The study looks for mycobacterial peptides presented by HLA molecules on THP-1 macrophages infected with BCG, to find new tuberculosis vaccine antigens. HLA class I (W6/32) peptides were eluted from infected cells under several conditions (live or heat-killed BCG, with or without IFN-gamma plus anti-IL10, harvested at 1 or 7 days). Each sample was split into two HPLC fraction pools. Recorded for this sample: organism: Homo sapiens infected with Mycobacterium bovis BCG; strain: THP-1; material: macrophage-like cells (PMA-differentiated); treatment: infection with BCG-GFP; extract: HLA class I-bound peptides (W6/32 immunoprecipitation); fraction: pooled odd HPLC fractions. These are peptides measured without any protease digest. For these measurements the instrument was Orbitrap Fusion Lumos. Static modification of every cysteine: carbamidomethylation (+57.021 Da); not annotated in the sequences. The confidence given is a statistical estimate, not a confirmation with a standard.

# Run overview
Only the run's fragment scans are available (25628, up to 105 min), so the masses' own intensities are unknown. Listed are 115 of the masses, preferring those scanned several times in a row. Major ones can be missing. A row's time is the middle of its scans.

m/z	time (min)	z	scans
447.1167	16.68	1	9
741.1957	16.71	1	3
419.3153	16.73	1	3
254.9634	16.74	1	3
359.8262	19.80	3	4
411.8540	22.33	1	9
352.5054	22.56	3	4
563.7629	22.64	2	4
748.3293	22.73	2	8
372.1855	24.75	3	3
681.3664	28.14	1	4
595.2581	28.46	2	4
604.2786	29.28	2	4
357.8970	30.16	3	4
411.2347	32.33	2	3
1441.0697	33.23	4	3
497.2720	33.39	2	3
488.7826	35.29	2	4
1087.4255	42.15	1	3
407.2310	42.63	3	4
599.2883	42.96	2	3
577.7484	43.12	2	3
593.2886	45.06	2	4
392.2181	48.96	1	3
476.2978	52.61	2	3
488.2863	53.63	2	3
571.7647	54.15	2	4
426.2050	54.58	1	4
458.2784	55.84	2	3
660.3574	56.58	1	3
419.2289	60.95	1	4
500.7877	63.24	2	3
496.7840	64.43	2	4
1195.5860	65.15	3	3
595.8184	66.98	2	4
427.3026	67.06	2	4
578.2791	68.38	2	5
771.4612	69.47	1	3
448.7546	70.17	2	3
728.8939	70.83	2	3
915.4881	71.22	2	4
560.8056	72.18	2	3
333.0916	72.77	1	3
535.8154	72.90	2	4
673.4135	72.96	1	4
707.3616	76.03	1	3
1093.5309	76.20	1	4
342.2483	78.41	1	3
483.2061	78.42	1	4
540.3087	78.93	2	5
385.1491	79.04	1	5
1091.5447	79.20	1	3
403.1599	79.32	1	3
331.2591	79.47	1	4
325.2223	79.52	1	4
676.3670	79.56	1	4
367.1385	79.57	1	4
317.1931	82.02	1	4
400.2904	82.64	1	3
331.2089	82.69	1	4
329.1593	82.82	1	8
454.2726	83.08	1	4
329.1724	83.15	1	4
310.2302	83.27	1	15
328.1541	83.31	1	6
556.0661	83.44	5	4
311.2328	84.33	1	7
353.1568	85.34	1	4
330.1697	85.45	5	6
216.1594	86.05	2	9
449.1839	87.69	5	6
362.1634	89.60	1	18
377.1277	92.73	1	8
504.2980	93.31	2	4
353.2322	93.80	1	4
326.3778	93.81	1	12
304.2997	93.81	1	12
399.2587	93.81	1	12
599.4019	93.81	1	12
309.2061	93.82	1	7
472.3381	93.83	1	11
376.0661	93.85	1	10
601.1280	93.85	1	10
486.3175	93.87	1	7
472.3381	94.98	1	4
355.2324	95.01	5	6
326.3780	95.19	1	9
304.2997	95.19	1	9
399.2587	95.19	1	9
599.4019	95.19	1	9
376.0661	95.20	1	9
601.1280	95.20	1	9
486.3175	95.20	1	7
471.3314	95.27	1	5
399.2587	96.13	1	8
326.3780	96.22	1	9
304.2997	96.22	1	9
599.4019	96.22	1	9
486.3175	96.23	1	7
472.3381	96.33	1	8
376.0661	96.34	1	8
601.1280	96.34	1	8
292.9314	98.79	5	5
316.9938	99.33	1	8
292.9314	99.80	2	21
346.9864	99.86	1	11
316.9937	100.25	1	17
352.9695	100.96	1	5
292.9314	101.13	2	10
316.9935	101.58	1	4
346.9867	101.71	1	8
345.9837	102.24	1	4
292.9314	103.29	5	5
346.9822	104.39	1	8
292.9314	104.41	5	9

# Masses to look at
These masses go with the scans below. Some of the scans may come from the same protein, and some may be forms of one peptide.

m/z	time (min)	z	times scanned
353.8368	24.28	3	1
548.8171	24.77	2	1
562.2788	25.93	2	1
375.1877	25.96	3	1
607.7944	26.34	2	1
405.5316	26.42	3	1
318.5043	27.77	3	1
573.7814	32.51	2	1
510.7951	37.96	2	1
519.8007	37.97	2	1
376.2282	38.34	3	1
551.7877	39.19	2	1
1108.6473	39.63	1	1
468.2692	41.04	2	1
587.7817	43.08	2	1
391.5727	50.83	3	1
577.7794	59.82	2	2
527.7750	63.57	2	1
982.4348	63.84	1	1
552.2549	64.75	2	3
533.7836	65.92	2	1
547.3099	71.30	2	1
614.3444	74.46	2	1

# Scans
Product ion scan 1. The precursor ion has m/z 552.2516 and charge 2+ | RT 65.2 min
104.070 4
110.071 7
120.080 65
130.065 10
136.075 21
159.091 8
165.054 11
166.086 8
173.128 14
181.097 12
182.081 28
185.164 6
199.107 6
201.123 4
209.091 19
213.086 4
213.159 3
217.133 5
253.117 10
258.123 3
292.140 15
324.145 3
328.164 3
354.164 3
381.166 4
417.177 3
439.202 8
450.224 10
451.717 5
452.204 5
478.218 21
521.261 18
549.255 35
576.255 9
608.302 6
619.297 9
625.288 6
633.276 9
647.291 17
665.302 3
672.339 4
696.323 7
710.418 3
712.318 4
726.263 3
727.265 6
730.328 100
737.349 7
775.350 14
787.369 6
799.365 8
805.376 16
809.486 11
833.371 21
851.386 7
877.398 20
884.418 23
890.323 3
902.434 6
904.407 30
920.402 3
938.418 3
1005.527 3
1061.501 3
Fragment assignments:
182.081 → y1 +Y
253.117 → y2 +A
576.255 → y4 +HW
633.276 → y5 +G
730.328 → y6 +P
877.398 → y7 +F
665.302 → b6
851.386 → b7 +W
209.091 → b2-H2O
647.291 → b6-H2O
833.371 → b7-H2O
904.407 → b8-H2O
199.107 → a2
258.123 → int WA
292.140 → int PGH
324.145 → int HW
381.166 → int GHW
452.204 → int GHWA
478.218 → int PGHW
549.255 → int PGHWA
110.071 → immonium H
120.080 → immonium F
136.075 → immonium Y
159.091 → immonium W
Plausible peptides: {"EPFPGHWAY": "99%"}
From: Serine/threonine-protein kinase ATR (ATR, Q13535, Homo sapiens)

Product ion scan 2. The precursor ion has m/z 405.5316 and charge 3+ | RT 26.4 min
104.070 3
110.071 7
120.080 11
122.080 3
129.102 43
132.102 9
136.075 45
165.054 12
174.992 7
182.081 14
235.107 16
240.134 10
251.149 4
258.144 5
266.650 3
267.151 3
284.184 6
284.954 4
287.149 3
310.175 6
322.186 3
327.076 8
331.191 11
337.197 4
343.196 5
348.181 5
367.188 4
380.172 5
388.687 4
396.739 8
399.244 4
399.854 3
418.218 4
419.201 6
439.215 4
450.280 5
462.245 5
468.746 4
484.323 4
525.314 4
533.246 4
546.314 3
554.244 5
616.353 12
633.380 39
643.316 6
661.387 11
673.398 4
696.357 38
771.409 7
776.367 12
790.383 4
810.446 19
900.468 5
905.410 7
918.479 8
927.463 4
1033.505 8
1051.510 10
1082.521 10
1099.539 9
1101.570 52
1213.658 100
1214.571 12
Fragment assignments:
182.081 → y1 +Y
310.175 → y2 +K
439.215 → y3 +E
554.244 → y4 +D
367.188 → y8+++
419.201 → b3 +DFR
533.246 → b4 +N
776.367 → b6 +KD
388.687 → b6++
905.410 → b7 +E
1033.505 → b8 +K
1082.521 → y8-NH3
380.172 → b6-NH3++
235.107 → a2
399.854 → parent-NH3+++
1214.571 → parent
399.244 → int RNK
418.218 → int FRN
546.314 → int FRNK
120.080 → immonium F
136.075 → immonium Y
Plausible peptides: {"DFRNKDEKY": "99%"}
From: Heat shock protein 105 kDa (HSPH1, Q92598, Homo sapiens)

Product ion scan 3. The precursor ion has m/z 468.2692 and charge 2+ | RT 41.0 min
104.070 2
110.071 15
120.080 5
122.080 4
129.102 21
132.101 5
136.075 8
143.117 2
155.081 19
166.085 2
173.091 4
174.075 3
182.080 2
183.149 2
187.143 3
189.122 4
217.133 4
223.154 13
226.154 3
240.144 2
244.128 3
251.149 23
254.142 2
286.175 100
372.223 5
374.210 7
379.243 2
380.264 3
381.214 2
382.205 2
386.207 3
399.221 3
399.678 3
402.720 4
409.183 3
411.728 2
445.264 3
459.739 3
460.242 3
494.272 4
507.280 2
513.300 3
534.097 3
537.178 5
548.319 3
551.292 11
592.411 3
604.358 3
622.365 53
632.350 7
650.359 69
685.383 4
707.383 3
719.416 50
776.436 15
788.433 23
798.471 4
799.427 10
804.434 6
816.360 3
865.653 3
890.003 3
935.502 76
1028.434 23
Fragment assignments:
132.101 → y1 +L
189.122 → y2 +G
286.175 → y3 +P
685.383 → y7
798.471 → y8 +L
251.149 → b2 +HL
379.243 → b3 +K
494.272 → b4 +D
551.292 → b5 +G
650.359 → b6 +V
374.210 → b7++ +P
804.434 → b8 +G
402.720 → b8++
632.350 → b6-H2O
223.154 → a2
622.365 → a6
776.436 → a8
155.081 → int PG
244.128 → int KD
110.071 → immonium H
Plausible peptides: {"HLKDGVPGL": "99%"}
From: Protein CIP2A (CIP2A, Q8TCG1, Homo sapiens)

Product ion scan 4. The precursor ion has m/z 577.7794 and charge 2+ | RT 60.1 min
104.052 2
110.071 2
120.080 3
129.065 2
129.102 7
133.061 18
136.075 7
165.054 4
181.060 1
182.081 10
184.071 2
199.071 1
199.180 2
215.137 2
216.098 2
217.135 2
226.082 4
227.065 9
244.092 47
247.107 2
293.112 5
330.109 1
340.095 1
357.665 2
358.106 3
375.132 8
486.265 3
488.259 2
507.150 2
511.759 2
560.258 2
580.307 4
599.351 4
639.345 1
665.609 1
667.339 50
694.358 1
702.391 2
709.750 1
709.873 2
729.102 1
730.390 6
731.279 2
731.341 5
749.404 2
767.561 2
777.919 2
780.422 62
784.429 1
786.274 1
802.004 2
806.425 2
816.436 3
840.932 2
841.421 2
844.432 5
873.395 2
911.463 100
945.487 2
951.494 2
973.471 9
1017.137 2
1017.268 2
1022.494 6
Fragment assignments:
182.081 → y1 +Y
580.307 → y4 +RIE
667.339 → y5 +S
780.422 → y6 +I
911.463 → y7 +M
244.092 → b2 +DQ
375.132 → b3 +M
731.341 → b6 +ISR
844.432 → b7 +I
973.471 → b8 +E
293.112 → y2-H2O
1022.494 → y8-NH3
226.082 → b2-H2O
227.065 → b2-NH3
358.106 → b3-NH3
357.665 → b6-NH3++
216.098 → a2
816.436 → a7
486.265 → int SRIE
104.052 → immonium M
136.075 → immonium Y
Plausible peptides: {"DQMISRIEY": "99%"}
From: Casein kinase I isoform alpha-like (CSNK1A1L, Q8N752, Homo sapiens) (or a close relative)

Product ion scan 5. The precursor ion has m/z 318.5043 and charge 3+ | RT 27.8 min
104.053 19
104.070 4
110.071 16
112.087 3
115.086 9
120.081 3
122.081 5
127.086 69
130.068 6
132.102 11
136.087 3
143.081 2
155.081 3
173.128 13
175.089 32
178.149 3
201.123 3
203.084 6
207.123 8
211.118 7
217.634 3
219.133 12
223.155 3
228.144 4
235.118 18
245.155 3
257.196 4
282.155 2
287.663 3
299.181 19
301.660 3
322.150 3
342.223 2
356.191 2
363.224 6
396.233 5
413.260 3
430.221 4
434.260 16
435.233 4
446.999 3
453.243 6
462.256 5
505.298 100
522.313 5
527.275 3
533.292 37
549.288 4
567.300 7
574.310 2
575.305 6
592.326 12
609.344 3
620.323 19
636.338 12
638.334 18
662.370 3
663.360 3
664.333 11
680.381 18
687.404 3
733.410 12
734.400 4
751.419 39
Fragment assignments:
132.102 → y1 +I
219.133 → y2 +S
356.191 → y3 +H
453.243 → y4 +P
609.344 → y5 +R
680.381 → y6 +A
751.419 → y7 +A
203.084 → b2 +AM
201.123 → y2-H2O
435.233 → y4-H2O
662.370 → y6-H2O
663.360 → y6-NH3
733.410 → y7-H2O
175.089 → a2
299.181 → int AAR
322.150 → int PHS
396.233 → int AARP
430.221 → int MAAR
462.256 → int ARPH
104.053 → immonium M
110.071 → immonium H
112.087 → immonium R-NH3
Plausible peptides: {"AMAARPHSI": "99%"}
From: Heterogeneous nuclear ribonucleoproteins A2/B1 (HNRNPA2B1, P22626, Homo sapiens)

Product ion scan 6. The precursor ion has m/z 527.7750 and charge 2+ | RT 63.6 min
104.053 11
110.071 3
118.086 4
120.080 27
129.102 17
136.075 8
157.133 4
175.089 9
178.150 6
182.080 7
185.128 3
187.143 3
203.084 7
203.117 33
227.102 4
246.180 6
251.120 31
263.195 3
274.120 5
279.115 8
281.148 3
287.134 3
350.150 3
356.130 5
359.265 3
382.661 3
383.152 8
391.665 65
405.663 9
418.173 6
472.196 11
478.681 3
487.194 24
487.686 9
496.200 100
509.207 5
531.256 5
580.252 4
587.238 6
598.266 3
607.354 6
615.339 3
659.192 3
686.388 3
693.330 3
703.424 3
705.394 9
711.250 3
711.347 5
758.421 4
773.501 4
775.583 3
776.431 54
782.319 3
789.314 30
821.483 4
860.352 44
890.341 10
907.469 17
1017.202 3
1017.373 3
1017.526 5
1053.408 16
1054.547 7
Fragment assignments:
118.086 → y1 +V
246.180 → y2 +K
359.265 → y3 +L
705.394 → y6 +SQM
776.431 → y7 +A
907.469 → y8 +M
279.115 → b2 +FM
350.150 → b3 +A
758.421 → y7-H2O
251.120 → a2
287.134 → int ASQ
418.173 → int MASQ
104.053 → immonium M
120.080 → immonium F
Plausible peptides: {"FMASQMLKV": "99%"}
From: Pre-mRNA-splicing factor SYF1 (XAB2, Q9HCS7, Homo sapiens)

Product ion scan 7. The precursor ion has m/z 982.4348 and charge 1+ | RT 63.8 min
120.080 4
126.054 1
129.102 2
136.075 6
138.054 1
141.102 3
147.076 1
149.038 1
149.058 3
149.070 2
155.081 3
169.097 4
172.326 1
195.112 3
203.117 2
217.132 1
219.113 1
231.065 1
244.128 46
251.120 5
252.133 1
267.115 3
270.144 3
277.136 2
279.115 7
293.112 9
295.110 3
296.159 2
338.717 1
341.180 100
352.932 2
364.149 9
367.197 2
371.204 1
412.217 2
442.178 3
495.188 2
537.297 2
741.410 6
Fragment assignments:
147.076 → y2 +GA
244.128 → y3 +P
341.180 → y4 +P
412.217 → y5 +A
279.115 → b2 +FM
442.178 → b3 +Y
251.120 → a2
141.102 → int AP-CO
155.081 → int PG
169.097 → int AP
195.112 → int PP
252.133 → int PPG
267.115 → int MY-CO
293.112 → int YE
295.110 → int MY
364.149 → int YEA
495.188 → int MYEA
120.080 → immonium F
136.075 → immonium Y
Plausible peptides: {"FMYEAPPGA": "99%"}
From: Corepressor interacting with RBPJ 1 (CIR1, Q86X95, Homo sapiens)

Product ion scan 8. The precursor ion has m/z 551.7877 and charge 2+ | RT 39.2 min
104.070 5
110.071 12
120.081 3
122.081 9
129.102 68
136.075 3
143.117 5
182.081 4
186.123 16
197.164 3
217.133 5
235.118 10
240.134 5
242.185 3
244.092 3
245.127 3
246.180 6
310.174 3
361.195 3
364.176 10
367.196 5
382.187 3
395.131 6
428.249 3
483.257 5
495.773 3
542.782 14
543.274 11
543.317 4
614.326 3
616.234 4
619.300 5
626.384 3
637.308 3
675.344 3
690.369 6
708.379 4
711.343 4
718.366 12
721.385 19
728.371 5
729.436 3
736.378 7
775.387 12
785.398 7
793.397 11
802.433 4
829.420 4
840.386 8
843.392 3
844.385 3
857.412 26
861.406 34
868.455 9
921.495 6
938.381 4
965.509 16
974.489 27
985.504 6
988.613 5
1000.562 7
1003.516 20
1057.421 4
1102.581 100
Fragment assignments:
182.081 → y1 +Y
310.174 → y2 +K
367.196 → y3 +G
721.385 → y7
361.195 → y7++
868.455 → y8 +F
965.509 → y9 +P
483.257 → y9++
235.118 → b2 +HP
382.187 → b3 +F
637.308 → b6 +PAS
736.378 → b7 +V
793.397 → b8 +G
921.495 → b9 +K
364.176 → b3-H2O
619.300 → b6-H2O
718.366 → b7-H2O
775.387 → b8-H2O
708.379 → a7
542.782 → parent-H2O++
543.274 → parent-NH3++
110.071 → immonium H
120.081 → immonium F
136.075 → immonium Y
Plausible peptides: {"HPFPASVGKY": "99%"}
From: Neurogenic locus notch homolog protein 2 (NOTCH2, Q04721, Homo sapiens)

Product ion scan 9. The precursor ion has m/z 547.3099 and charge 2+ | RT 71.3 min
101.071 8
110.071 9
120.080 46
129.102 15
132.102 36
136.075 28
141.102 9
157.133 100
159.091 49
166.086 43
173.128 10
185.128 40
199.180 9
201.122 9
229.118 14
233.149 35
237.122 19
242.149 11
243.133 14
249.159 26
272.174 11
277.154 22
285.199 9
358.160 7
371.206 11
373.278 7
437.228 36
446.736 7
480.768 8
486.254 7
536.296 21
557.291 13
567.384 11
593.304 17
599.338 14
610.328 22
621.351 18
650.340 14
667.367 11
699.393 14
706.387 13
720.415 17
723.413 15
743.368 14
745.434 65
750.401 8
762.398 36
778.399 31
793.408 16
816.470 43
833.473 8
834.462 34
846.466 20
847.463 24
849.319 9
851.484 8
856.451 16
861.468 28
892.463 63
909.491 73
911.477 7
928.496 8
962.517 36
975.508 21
Fragment assignments:
132.102 → y1 +L
610.328 → y5
723.413 → y6 +L
909.491 → y7 +W
185.128 → b2 +AL
371.206 → b3 +W
621.351 → b5 +LH
720.415 → b6 +V
834.462 → b7 +N
962.517 → b8 +Q
242.149 → y2-H2O
243.133 → y2-NH3
593.304 → y5-NH3
706.387 → y6-NH3
892.463 → y7-NH3
446.736 → y7-NH3++
157.133 → a2
437.228 → int WLH
536.296 → int WLHV
101.071 → immonium Q
110.071 → immonium H
159.091 → immonium W
Plausible peptides: {"ALWLHVNQL": "99%"}
From: Proline-serine-threonine phosphatase-interacting protein 2 (PSTPIP2, Q9H939, Homo sapiens)

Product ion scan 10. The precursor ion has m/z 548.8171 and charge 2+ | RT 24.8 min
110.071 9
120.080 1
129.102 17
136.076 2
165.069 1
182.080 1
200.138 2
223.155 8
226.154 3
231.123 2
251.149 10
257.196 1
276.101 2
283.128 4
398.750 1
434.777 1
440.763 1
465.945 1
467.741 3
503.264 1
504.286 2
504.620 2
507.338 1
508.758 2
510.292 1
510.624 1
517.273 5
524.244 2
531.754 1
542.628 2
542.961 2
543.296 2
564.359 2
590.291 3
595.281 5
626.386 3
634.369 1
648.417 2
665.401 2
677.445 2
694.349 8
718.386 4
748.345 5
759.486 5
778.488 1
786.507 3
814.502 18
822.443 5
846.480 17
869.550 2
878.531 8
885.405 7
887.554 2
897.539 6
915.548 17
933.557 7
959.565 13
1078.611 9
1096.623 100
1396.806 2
Fragment assignments:
182.080 → y1 +Y
283.128 → y2 +T
590.291 → y5 +HGL
718.386 → y6 +K
846.480 → y7 +K
959.565 → y8 +L
251.149 → b2 +HL
507.338 → b4 +KK
814.502 → b7 +HGL
915.548 → b8 +T
626.386 → b5-H2O
398.750 → b7-H2O++
897.539 → b8-H2O
223.155 → a2
786.507 → a7
887.554 → a8
1096.623 → parent
110.071 → immonium H
136.076 → immonium Y
Plausible peptides: {"HLKKHGLTY": "99%"}
From: Transcription termination factor 2 (TTF2, Q9UNY4, Homo sapiens)

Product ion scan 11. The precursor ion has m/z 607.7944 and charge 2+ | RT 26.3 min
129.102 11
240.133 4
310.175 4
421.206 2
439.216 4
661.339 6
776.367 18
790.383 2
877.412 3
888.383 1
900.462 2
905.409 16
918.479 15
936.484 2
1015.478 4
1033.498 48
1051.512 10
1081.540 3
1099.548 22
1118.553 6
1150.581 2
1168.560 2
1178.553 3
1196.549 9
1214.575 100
Same neutral mass as scan 2, in a different charge state and at about the same time. The peaks in common include that scan's b6, b7, b8, y2 and y3.
Fragment assignments:
310.175 → y2 +KY
439.216 → y3 +E
1099.548 → y8
661.339 → b5
776.367 → b6 +D
905.409 → b7 +E
1033.498 → b8 +K
421.206 → y3-H2O
1081.540 → y8-H2O
888.383 → b7-NH3
877.412 → a7
1214.575 → parent
Plausible peptides: {"DFRNKDEKY": "99%"}
From: Heat shock protein 105 kDa (HSPH1, Q92598, Homo sapiens)

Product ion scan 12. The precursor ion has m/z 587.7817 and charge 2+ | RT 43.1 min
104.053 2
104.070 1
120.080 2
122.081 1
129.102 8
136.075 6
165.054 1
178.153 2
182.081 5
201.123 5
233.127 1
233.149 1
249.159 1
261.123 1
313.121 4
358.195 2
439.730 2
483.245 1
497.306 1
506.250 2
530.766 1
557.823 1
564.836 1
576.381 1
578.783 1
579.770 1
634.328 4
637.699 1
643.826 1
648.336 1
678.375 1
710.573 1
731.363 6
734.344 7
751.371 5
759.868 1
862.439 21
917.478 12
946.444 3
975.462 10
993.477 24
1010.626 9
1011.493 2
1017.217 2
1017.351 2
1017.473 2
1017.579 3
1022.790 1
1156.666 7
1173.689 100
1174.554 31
Fragment assignments:
182.081 → y1 +Y
313.121 → y2 +M
946.444 → y7
734.344 → b6
862.439 → b7 +K
993.477 → b8 +M
975.462 → b8-H2O
201.123 → a2
1174.554 → parent
104.053 → immonium M
136.075 → immonium Y
Plausible peptides: {"DLYRGEKMY": "99%"}
From: Corepressor interacting with RBPJ 1 (CIR1, Q86X95, Homo sapiens)

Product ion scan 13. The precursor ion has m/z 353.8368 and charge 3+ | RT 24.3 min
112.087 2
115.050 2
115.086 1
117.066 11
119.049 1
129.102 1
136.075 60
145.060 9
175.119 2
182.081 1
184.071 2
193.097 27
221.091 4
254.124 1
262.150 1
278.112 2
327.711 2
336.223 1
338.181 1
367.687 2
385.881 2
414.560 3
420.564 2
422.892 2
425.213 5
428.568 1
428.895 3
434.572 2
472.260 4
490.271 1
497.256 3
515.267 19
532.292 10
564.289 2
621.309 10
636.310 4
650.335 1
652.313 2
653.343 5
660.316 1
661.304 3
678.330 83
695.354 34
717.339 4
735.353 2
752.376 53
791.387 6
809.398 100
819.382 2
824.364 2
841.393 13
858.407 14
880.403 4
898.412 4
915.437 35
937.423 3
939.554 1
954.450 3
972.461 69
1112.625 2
Fragment assignments:
182.081 → y1 +Y
338.181 → y2 +R
425.213 → y3 +S
695.354 → y6 +GGR
915.437 → y8 +GY
972.461 → y9 +G
145.060 → b2 +SG
564.289 → y4-NH3
621.309 → y5-NH3
678.330 → y6-NH3
841.393 → y7-NH3
898.412 → y8-NH3
954.450 → y9-H2O
184.071 → b3-H2O
117.066 → a2
115.050 → int GG
193.097 → int GY-CO
221.091 → int GY
278.112 → int GGY
112.087 → immonium R-NH3
136.075 → immonium Y
Plausible peptides: {"SGGYGGRSRY": "99%"}
From: Heterogeneous nuclear ribonucleoproteins A2/B1 (HNRNPA2B1, P22626, Homo sapiens)

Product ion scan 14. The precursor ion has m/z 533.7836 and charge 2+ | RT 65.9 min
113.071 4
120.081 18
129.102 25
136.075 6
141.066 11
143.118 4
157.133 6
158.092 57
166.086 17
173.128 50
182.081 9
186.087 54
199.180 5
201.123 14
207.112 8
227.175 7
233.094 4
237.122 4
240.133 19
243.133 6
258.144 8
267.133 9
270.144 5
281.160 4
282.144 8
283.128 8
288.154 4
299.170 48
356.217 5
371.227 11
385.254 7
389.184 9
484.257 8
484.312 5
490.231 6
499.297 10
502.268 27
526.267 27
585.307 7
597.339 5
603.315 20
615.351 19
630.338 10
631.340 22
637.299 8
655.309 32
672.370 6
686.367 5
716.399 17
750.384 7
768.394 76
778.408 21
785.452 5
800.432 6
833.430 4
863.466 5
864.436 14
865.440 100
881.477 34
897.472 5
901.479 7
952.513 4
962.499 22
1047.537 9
Fragment assignments:
166.086 → y1 +F
267.133 → y2 +T
526.267 → y4 +KM
655.309 → y5 +E
768.394 → y6 +L
881.477 → y7 +I
952.513 → y8 +A
186.087 → b2 +NA
299.170 → b3 +I
800.432 → b7
901.479 → b8 +T
637.299 → y5-H2O
750.384 → y6-H2O
863.466 → y7-H2O
281.160 → b3-H2O
282.144 → b3-NH3
158.092 → a2
199.180 → int IL-CO
227.175 → int IL
233.094 → int MT
240.133 → int EK-H2O
243.133 → int LE
258.144 → int EK
356.217 → int ILE
371.227 → int LEK
389.184 → int EKM
484.312 → int ILEK
490.231 → int EKMT
502.268 → int LEKM
120.081 → immonium F
Plausible peptides: {"NAILEKMTF": "99%"}
From: Sodium/hydrogen exchanger 9 (SLC9A9, Q8IVB4, Homo sapiens)

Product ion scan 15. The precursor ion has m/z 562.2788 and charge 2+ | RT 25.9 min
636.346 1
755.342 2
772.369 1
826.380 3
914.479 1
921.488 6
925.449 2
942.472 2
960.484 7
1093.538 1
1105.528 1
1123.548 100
Fragment assignments:
636.346 → y5
921.488 → y7 +RE
772.369 → b6
942.472 → b8 +AV
755.342 → b6-NH3
826.380 → b7-NH3
925.449 → b8-NH3
914.479 → a8
1123.548 → parent
Plausible peptides: {"SDREQRAVY": "90%"}
From: DnaJ homolog subfamily C member 9 (DNAJC9, Q8WXX5, Homo sapiens)

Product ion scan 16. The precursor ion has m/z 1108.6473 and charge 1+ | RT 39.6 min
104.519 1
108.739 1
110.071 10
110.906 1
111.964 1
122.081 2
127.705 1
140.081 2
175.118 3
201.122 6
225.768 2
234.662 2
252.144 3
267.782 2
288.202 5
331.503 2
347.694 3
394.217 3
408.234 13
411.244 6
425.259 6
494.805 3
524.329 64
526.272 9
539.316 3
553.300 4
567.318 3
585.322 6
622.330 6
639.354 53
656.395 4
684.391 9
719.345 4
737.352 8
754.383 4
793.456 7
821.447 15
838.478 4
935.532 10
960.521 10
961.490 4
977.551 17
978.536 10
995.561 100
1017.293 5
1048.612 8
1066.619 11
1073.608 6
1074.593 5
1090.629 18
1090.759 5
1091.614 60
Fragment assignments:
288.202 → y2 +RL
425.259 → y3 +H
524.329 → y4 +V
639.354 → y5 +D
754.383 → y6 +D
585.322 → b5
684.391 → b6 +V
821.447 → b7 +H
977.551 → b8 +R
622.330 → y5-NH3
737.352 → y6-NH3
567.318 → b5-H2O
960.521 → b8-NH3
656.395 → a6
793.456 → a7
1090.629 → parent-H2O
1091.614 → parent-NH3
110.071 → immonium H
Plausible peptides: {"KLIDDVHRL": "70%", "LKIDDVHRL": "25%"}
The order of two neighbouring residues is in doubt.
From: Signal recognition particle receptor subunit alpha (SRPRA, P08240, Homo sapiens), if the peptide is right

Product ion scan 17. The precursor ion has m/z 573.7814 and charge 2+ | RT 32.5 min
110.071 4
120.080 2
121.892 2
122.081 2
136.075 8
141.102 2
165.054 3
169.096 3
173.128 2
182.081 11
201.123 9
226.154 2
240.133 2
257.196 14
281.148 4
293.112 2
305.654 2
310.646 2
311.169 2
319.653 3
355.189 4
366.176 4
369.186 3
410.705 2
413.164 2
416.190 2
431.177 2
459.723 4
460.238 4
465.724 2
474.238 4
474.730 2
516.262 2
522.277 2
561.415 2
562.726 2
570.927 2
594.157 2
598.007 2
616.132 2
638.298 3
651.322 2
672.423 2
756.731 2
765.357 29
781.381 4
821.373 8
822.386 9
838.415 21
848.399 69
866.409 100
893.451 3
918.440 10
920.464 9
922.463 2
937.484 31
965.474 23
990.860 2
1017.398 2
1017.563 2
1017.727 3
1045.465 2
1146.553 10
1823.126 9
Fragment assignments:
182.081 → y1 +Y
281.148 → y2 +V
781.381 → y6
918.440 → y7 +H
459.723 → y7++
516.262 → y8++ +L
366.176 → b3 +DLH
522.277 → b4 +R
651.322 → b5 +E
765.357 → b6 +N
866.409 → b7 +T
965.474 → b8 +V
848.399 → b7-H2O
474.238 → b8-H2O++
474.730 → b8-NH3++
201.123 → a2
838.415 → a7
937.484 → a8
1146.553 → parent
110.071 → immonium H
136.075 → immonium Y
Plausible peptides: {"DLHRENTVY": "99%"}
From: G protein-coupled receptor kinase 5 (GRK5, P34947, Homo sapiens)

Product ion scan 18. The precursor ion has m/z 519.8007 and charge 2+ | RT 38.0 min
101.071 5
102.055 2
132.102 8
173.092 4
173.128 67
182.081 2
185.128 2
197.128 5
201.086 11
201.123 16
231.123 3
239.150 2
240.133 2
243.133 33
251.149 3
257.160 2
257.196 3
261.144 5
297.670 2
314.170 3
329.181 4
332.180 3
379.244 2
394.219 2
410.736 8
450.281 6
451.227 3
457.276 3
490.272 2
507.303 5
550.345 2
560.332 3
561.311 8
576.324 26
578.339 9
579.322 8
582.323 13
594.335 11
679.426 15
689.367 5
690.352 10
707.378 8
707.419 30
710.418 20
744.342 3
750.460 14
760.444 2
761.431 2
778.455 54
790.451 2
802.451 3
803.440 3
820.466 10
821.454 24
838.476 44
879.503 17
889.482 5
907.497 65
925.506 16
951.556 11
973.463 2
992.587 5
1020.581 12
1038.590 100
Fragment assignments:
132.102 → y1 +L
261.144 → y2 +E
332.180 → y3 +A
582.323 → y5 +HL
710.418 → y6 +K
838.476 → y7 +Q
951.556 → y8 +L
201.123 → b2 +SL
329.181 → b3 +Q
457.276 → b4 +K
594.335 → b5 +H
297.670 → b5++
707.419 → b6 +L
778.455 → b7 +A
907.497 → b8 +E
243.133 → y2-H2O
314.170 → y3-H2O
820.466 → y7-H2O
821.454 → y7-NH3
410.736 → y7-H2O++
576.324 → b5-H2O
760.444 → b7-H2O
761.431 → b7-NH3
889.482 → b8-H2O
173.128 → a2
679.426 → a6
750.460 → a7
879.503 → a8
1038.590 → parent
173.092 → int AE-CO
185.128 → int LA
201.086 → int AE
251.149 → int HL
257.160 → int QK
379.244 → int KHL
394.219 → int QKH
450.281 → int KHLA
451.227 → int HLAE
507.303 → int LQKH
101.071 → immonium Q
102.055 → immonium E
Plausible peptides: {"SLQKHLAEL": "99%"}
From: Prosaposin (PSAP, P07602, Homo sapiens)

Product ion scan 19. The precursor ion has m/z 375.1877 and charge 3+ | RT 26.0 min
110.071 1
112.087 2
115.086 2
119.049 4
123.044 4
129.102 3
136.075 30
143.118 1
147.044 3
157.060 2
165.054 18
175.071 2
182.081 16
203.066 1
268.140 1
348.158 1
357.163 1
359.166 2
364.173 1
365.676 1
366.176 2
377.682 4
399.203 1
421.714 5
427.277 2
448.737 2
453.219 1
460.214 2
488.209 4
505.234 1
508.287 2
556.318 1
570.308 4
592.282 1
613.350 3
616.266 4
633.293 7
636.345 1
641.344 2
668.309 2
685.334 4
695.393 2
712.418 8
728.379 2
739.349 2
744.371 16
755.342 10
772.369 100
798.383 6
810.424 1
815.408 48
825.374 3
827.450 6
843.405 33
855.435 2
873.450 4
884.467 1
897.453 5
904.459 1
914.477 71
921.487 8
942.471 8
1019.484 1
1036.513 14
The same neutral mass as scan 15, in a different charge state and at about the same time. Shared peaks include scan 15's b6, b8, y5 and y7.
Fragment assignments:
182.081 → y1 +Y
508.287 → y4 +RAV
636.345 → y5 +Q
921.487 → y7 +RE
1036.513 → y8 +D
203.066 → b2 +SD
359.166 → b3 +R
488.209 → b4 +E
616.266 → b5 +Q
772.369 → b6 +R
843.405 → b7 +A
942.471 → b8 +V
904.459 → y7-NH3
1019.484 → y8-NH3
755.342 → b6-NH3
377.682 → b6-H2O++
175.071 → a2
460.214 → a4
744.371 → a6
815.408 → a7
914.477 → a8
570.308 → int REQR
112.087 → immonium R-NH3
136.075 → immonium Y
Plausible peptides: {"SDREQRAVY": "99%"}
From: DnaJ homolog subfamily C member 9 (DNAJC9, Q8WXX5, Homo sapiens)

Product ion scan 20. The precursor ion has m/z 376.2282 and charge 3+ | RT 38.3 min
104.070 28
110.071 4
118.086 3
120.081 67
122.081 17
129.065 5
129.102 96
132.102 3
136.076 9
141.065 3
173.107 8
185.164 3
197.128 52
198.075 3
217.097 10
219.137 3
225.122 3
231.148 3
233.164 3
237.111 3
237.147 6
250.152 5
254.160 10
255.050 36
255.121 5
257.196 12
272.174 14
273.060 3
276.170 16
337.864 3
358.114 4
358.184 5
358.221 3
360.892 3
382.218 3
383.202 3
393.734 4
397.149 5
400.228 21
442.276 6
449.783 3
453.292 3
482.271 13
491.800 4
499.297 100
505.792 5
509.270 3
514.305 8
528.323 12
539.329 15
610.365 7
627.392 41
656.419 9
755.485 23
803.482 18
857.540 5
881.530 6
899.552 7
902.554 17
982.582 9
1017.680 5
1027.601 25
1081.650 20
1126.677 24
Fragment assignments:
118.086 → y1 +V
499.297 → y4 +PRQ
250.152 → y4++
627.392 → y5 +K
755.485 → y6 +K
902.554 → y7 +F
225.122 → b2 +[-17.0265]-QL
881.530 → b7
482.271 → b4-H2O
610.365 → b5-H2O
197.128 → a2
382.218 → int PRQ
120.081 → immonium F
Plausible peptides: {"[-17.0265]-QLFKKPRQV": "99%"}
From: Splicing factor ESS-2 homolog (ESS2, Q96DF8, Homo sapiens)

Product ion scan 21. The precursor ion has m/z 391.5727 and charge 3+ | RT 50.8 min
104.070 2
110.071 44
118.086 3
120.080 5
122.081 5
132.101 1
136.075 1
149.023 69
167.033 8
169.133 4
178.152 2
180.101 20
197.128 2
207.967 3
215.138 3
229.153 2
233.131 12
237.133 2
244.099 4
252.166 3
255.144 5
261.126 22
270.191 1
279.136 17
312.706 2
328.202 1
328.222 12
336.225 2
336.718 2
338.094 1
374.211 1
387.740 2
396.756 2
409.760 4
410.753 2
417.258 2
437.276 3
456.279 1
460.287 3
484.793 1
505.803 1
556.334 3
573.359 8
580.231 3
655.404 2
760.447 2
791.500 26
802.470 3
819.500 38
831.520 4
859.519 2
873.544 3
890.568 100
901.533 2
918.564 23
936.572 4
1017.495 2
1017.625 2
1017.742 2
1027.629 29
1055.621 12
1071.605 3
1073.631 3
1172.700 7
Fragment assignments:
118.086 → y1 +V
255.144 → y2 +H
270.191 → b2 +RL
417.258 → b3 +F
573.359 → b4 +R
336.718 → b5++ +V
819.500 → b6 +F
918.564 → b7 +V
1055.621 → b8 +H
237.133 → y2-H2O
556.334 → b4-NH3
655.404 → b5-NH3
328.202 → b5-NH3++
802.470 → b6-NH3
901.533 → b7-NH3
791.500 → a6
890.568 → a7
1027.629 → a8
1172.700 → parent
110.071 → immonium H
120.080 → immonium F
Plausible peptides: {"RLFRVFVHV": "99%"}
From: MOB kinase activator 3A (MOB3A, Q96BX8, Homo sapiens) (or a close relative)

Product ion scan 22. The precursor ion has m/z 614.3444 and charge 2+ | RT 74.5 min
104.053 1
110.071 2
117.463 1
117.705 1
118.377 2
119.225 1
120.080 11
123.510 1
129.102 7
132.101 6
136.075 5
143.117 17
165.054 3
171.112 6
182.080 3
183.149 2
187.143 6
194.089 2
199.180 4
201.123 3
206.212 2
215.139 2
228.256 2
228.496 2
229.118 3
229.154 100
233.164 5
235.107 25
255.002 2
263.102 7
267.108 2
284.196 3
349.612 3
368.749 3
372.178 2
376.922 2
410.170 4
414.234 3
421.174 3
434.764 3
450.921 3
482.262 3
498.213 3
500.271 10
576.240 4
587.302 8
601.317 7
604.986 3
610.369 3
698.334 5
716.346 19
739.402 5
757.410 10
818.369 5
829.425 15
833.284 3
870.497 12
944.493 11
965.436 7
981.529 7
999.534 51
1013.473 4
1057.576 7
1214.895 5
Fragment assignments:
132.101 → y1 +L
229.154 → y2 +P
944.493 → y8
1057.576 → y9 +I
171.112 → b2 +GL
284.196 → b3 +I
500.271 → b5 +DT
757.410 → b7 +KE
870.497 → b8 +L
999.534 → b9 +E
482.262 → b5-H2O
739.402 → b7-H2O
981.529 → b9-H2O
143.117 → a2
201.123 → int ID-CO
229.118 → int ID
372.178 → int ELE
Plausible peptides: {"GLIDTKELEPL": "99%"}
From: MOB kinase activator 3A (MOB3A, Q96BX8, Homo sapiens)

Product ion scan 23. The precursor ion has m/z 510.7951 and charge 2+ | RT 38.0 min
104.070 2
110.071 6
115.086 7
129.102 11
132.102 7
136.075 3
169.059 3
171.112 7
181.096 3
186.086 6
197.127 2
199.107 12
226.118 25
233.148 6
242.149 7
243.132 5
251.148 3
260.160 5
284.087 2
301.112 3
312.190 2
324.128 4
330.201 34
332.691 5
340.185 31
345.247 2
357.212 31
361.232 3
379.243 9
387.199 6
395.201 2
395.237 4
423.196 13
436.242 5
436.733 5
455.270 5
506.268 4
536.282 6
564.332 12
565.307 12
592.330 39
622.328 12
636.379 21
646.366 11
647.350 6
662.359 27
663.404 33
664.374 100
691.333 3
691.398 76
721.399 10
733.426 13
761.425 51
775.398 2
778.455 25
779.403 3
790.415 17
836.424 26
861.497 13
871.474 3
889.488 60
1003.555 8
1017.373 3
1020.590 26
Fragment assignments:
132.102 → y1 +I
260.160 → y2 +Q
357.212 → y3 +P
779.403 → y7
379.243 → b3 +KLH
565.307 → b5 +GE
664.374 → b6 +V
332.691 → b6++
761.425 → b7 +P
889.488 → b8 +Q
242.149 → y2-H2O
243.132 → y2-NH3
340.185 → y3-NH3
361.232 → b3-H2O
646.366 → b6-H2O
647.350 → b6-NH3
871.474 → b8-H2O
436.242 → b8-H2O++
436.733 → b8-NH3++
636.379 → a6
324.128 → int HGE
423.196 → int HGEV
110.071 → immonium H
Plausible peptides: {"KLHGEVPQI": "99%"}
From: RAB11-binding protein RELCH (RELCH, Q9P260, Homo sapiens)

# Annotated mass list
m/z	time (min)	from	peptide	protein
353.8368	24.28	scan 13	SGGYGGRSRY	HNRNPA2B1
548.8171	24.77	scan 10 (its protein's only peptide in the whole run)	HLKKHGLTY	TTF2 (rests on one peptide)
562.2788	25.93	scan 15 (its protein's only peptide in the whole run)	SDREQRAVY	DNAJC9 (rests on one peptide)
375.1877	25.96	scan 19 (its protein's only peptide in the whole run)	SDREQRAVY	DNAJC9 (rests on one peptide)
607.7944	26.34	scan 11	DFRNKDEKY	HSPH1
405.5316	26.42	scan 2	DFRNKDEKY	HSPH1
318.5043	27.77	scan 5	AMAARPHSI	HNRNPA2B1
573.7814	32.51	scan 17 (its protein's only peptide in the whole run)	DLHRENTVY	GRK5 (rests on one peptide)
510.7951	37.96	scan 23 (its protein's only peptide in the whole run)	KLHGEVPQI	RELCH (rests on one peptide)
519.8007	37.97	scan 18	SLQKHLAEL	PSAP
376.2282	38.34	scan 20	[-17.0265]-QLFKKPRQV	ESS2
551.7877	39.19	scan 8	HPFPASVGKY	NOTCH2
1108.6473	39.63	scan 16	KLIDDVHRL (uncertain)	SRPRA, if the peptide is right
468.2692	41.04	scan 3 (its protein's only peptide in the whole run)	HLKDGVPGL	CIP2A (rests on one peptide)
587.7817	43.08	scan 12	DLYRGEKMY	CIR1
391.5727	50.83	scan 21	RLFRVFVHV	MOB3A (or a close relative)
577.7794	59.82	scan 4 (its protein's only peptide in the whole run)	DQMISRIEY	CSNK1A1L (or a close relative) (rests on one peptide)
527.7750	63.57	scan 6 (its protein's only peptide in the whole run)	FMASQMLKV	XAB2 (rests on one peptide)
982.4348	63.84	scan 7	FMYEAPPGA	CIR1
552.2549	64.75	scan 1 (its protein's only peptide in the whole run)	EPFPGHWAY	ATR (rests on one peptide)
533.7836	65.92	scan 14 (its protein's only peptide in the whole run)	NAILEKMTF	SLC9A9 (rests on one peptide)
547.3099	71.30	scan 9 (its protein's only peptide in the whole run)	ALWLHVNQL	PSTPIP2 (rests on one peptide)
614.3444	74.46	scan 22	GLIDTKELEPL	MOB3A

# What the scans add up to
- Scans 5 and 13: 2 peptides of Heterogeneous nuclear ribonucleoproteins A2/B1 (HNRNPA2B1, P22626, Homo sapiens). These scans cover residues 78-86 and 344-353 of its 353 residues.
- Scans 7 and 12: 2 peptides of Corepressor interacting with RBPJ 1 (CIR1, Q86X95, Homo sapiens). These scans cover residues 70-78 and 427-435 of its 450 residues.
- Scans 21 and 22: 2 peptides of MOB kinase activator 3A (MOB3A, Q96BX8, Homo sapiens). These scans cover residues 158-166 and 198-208 of its 217 residues. 1 of the peptides could also come from a close relative.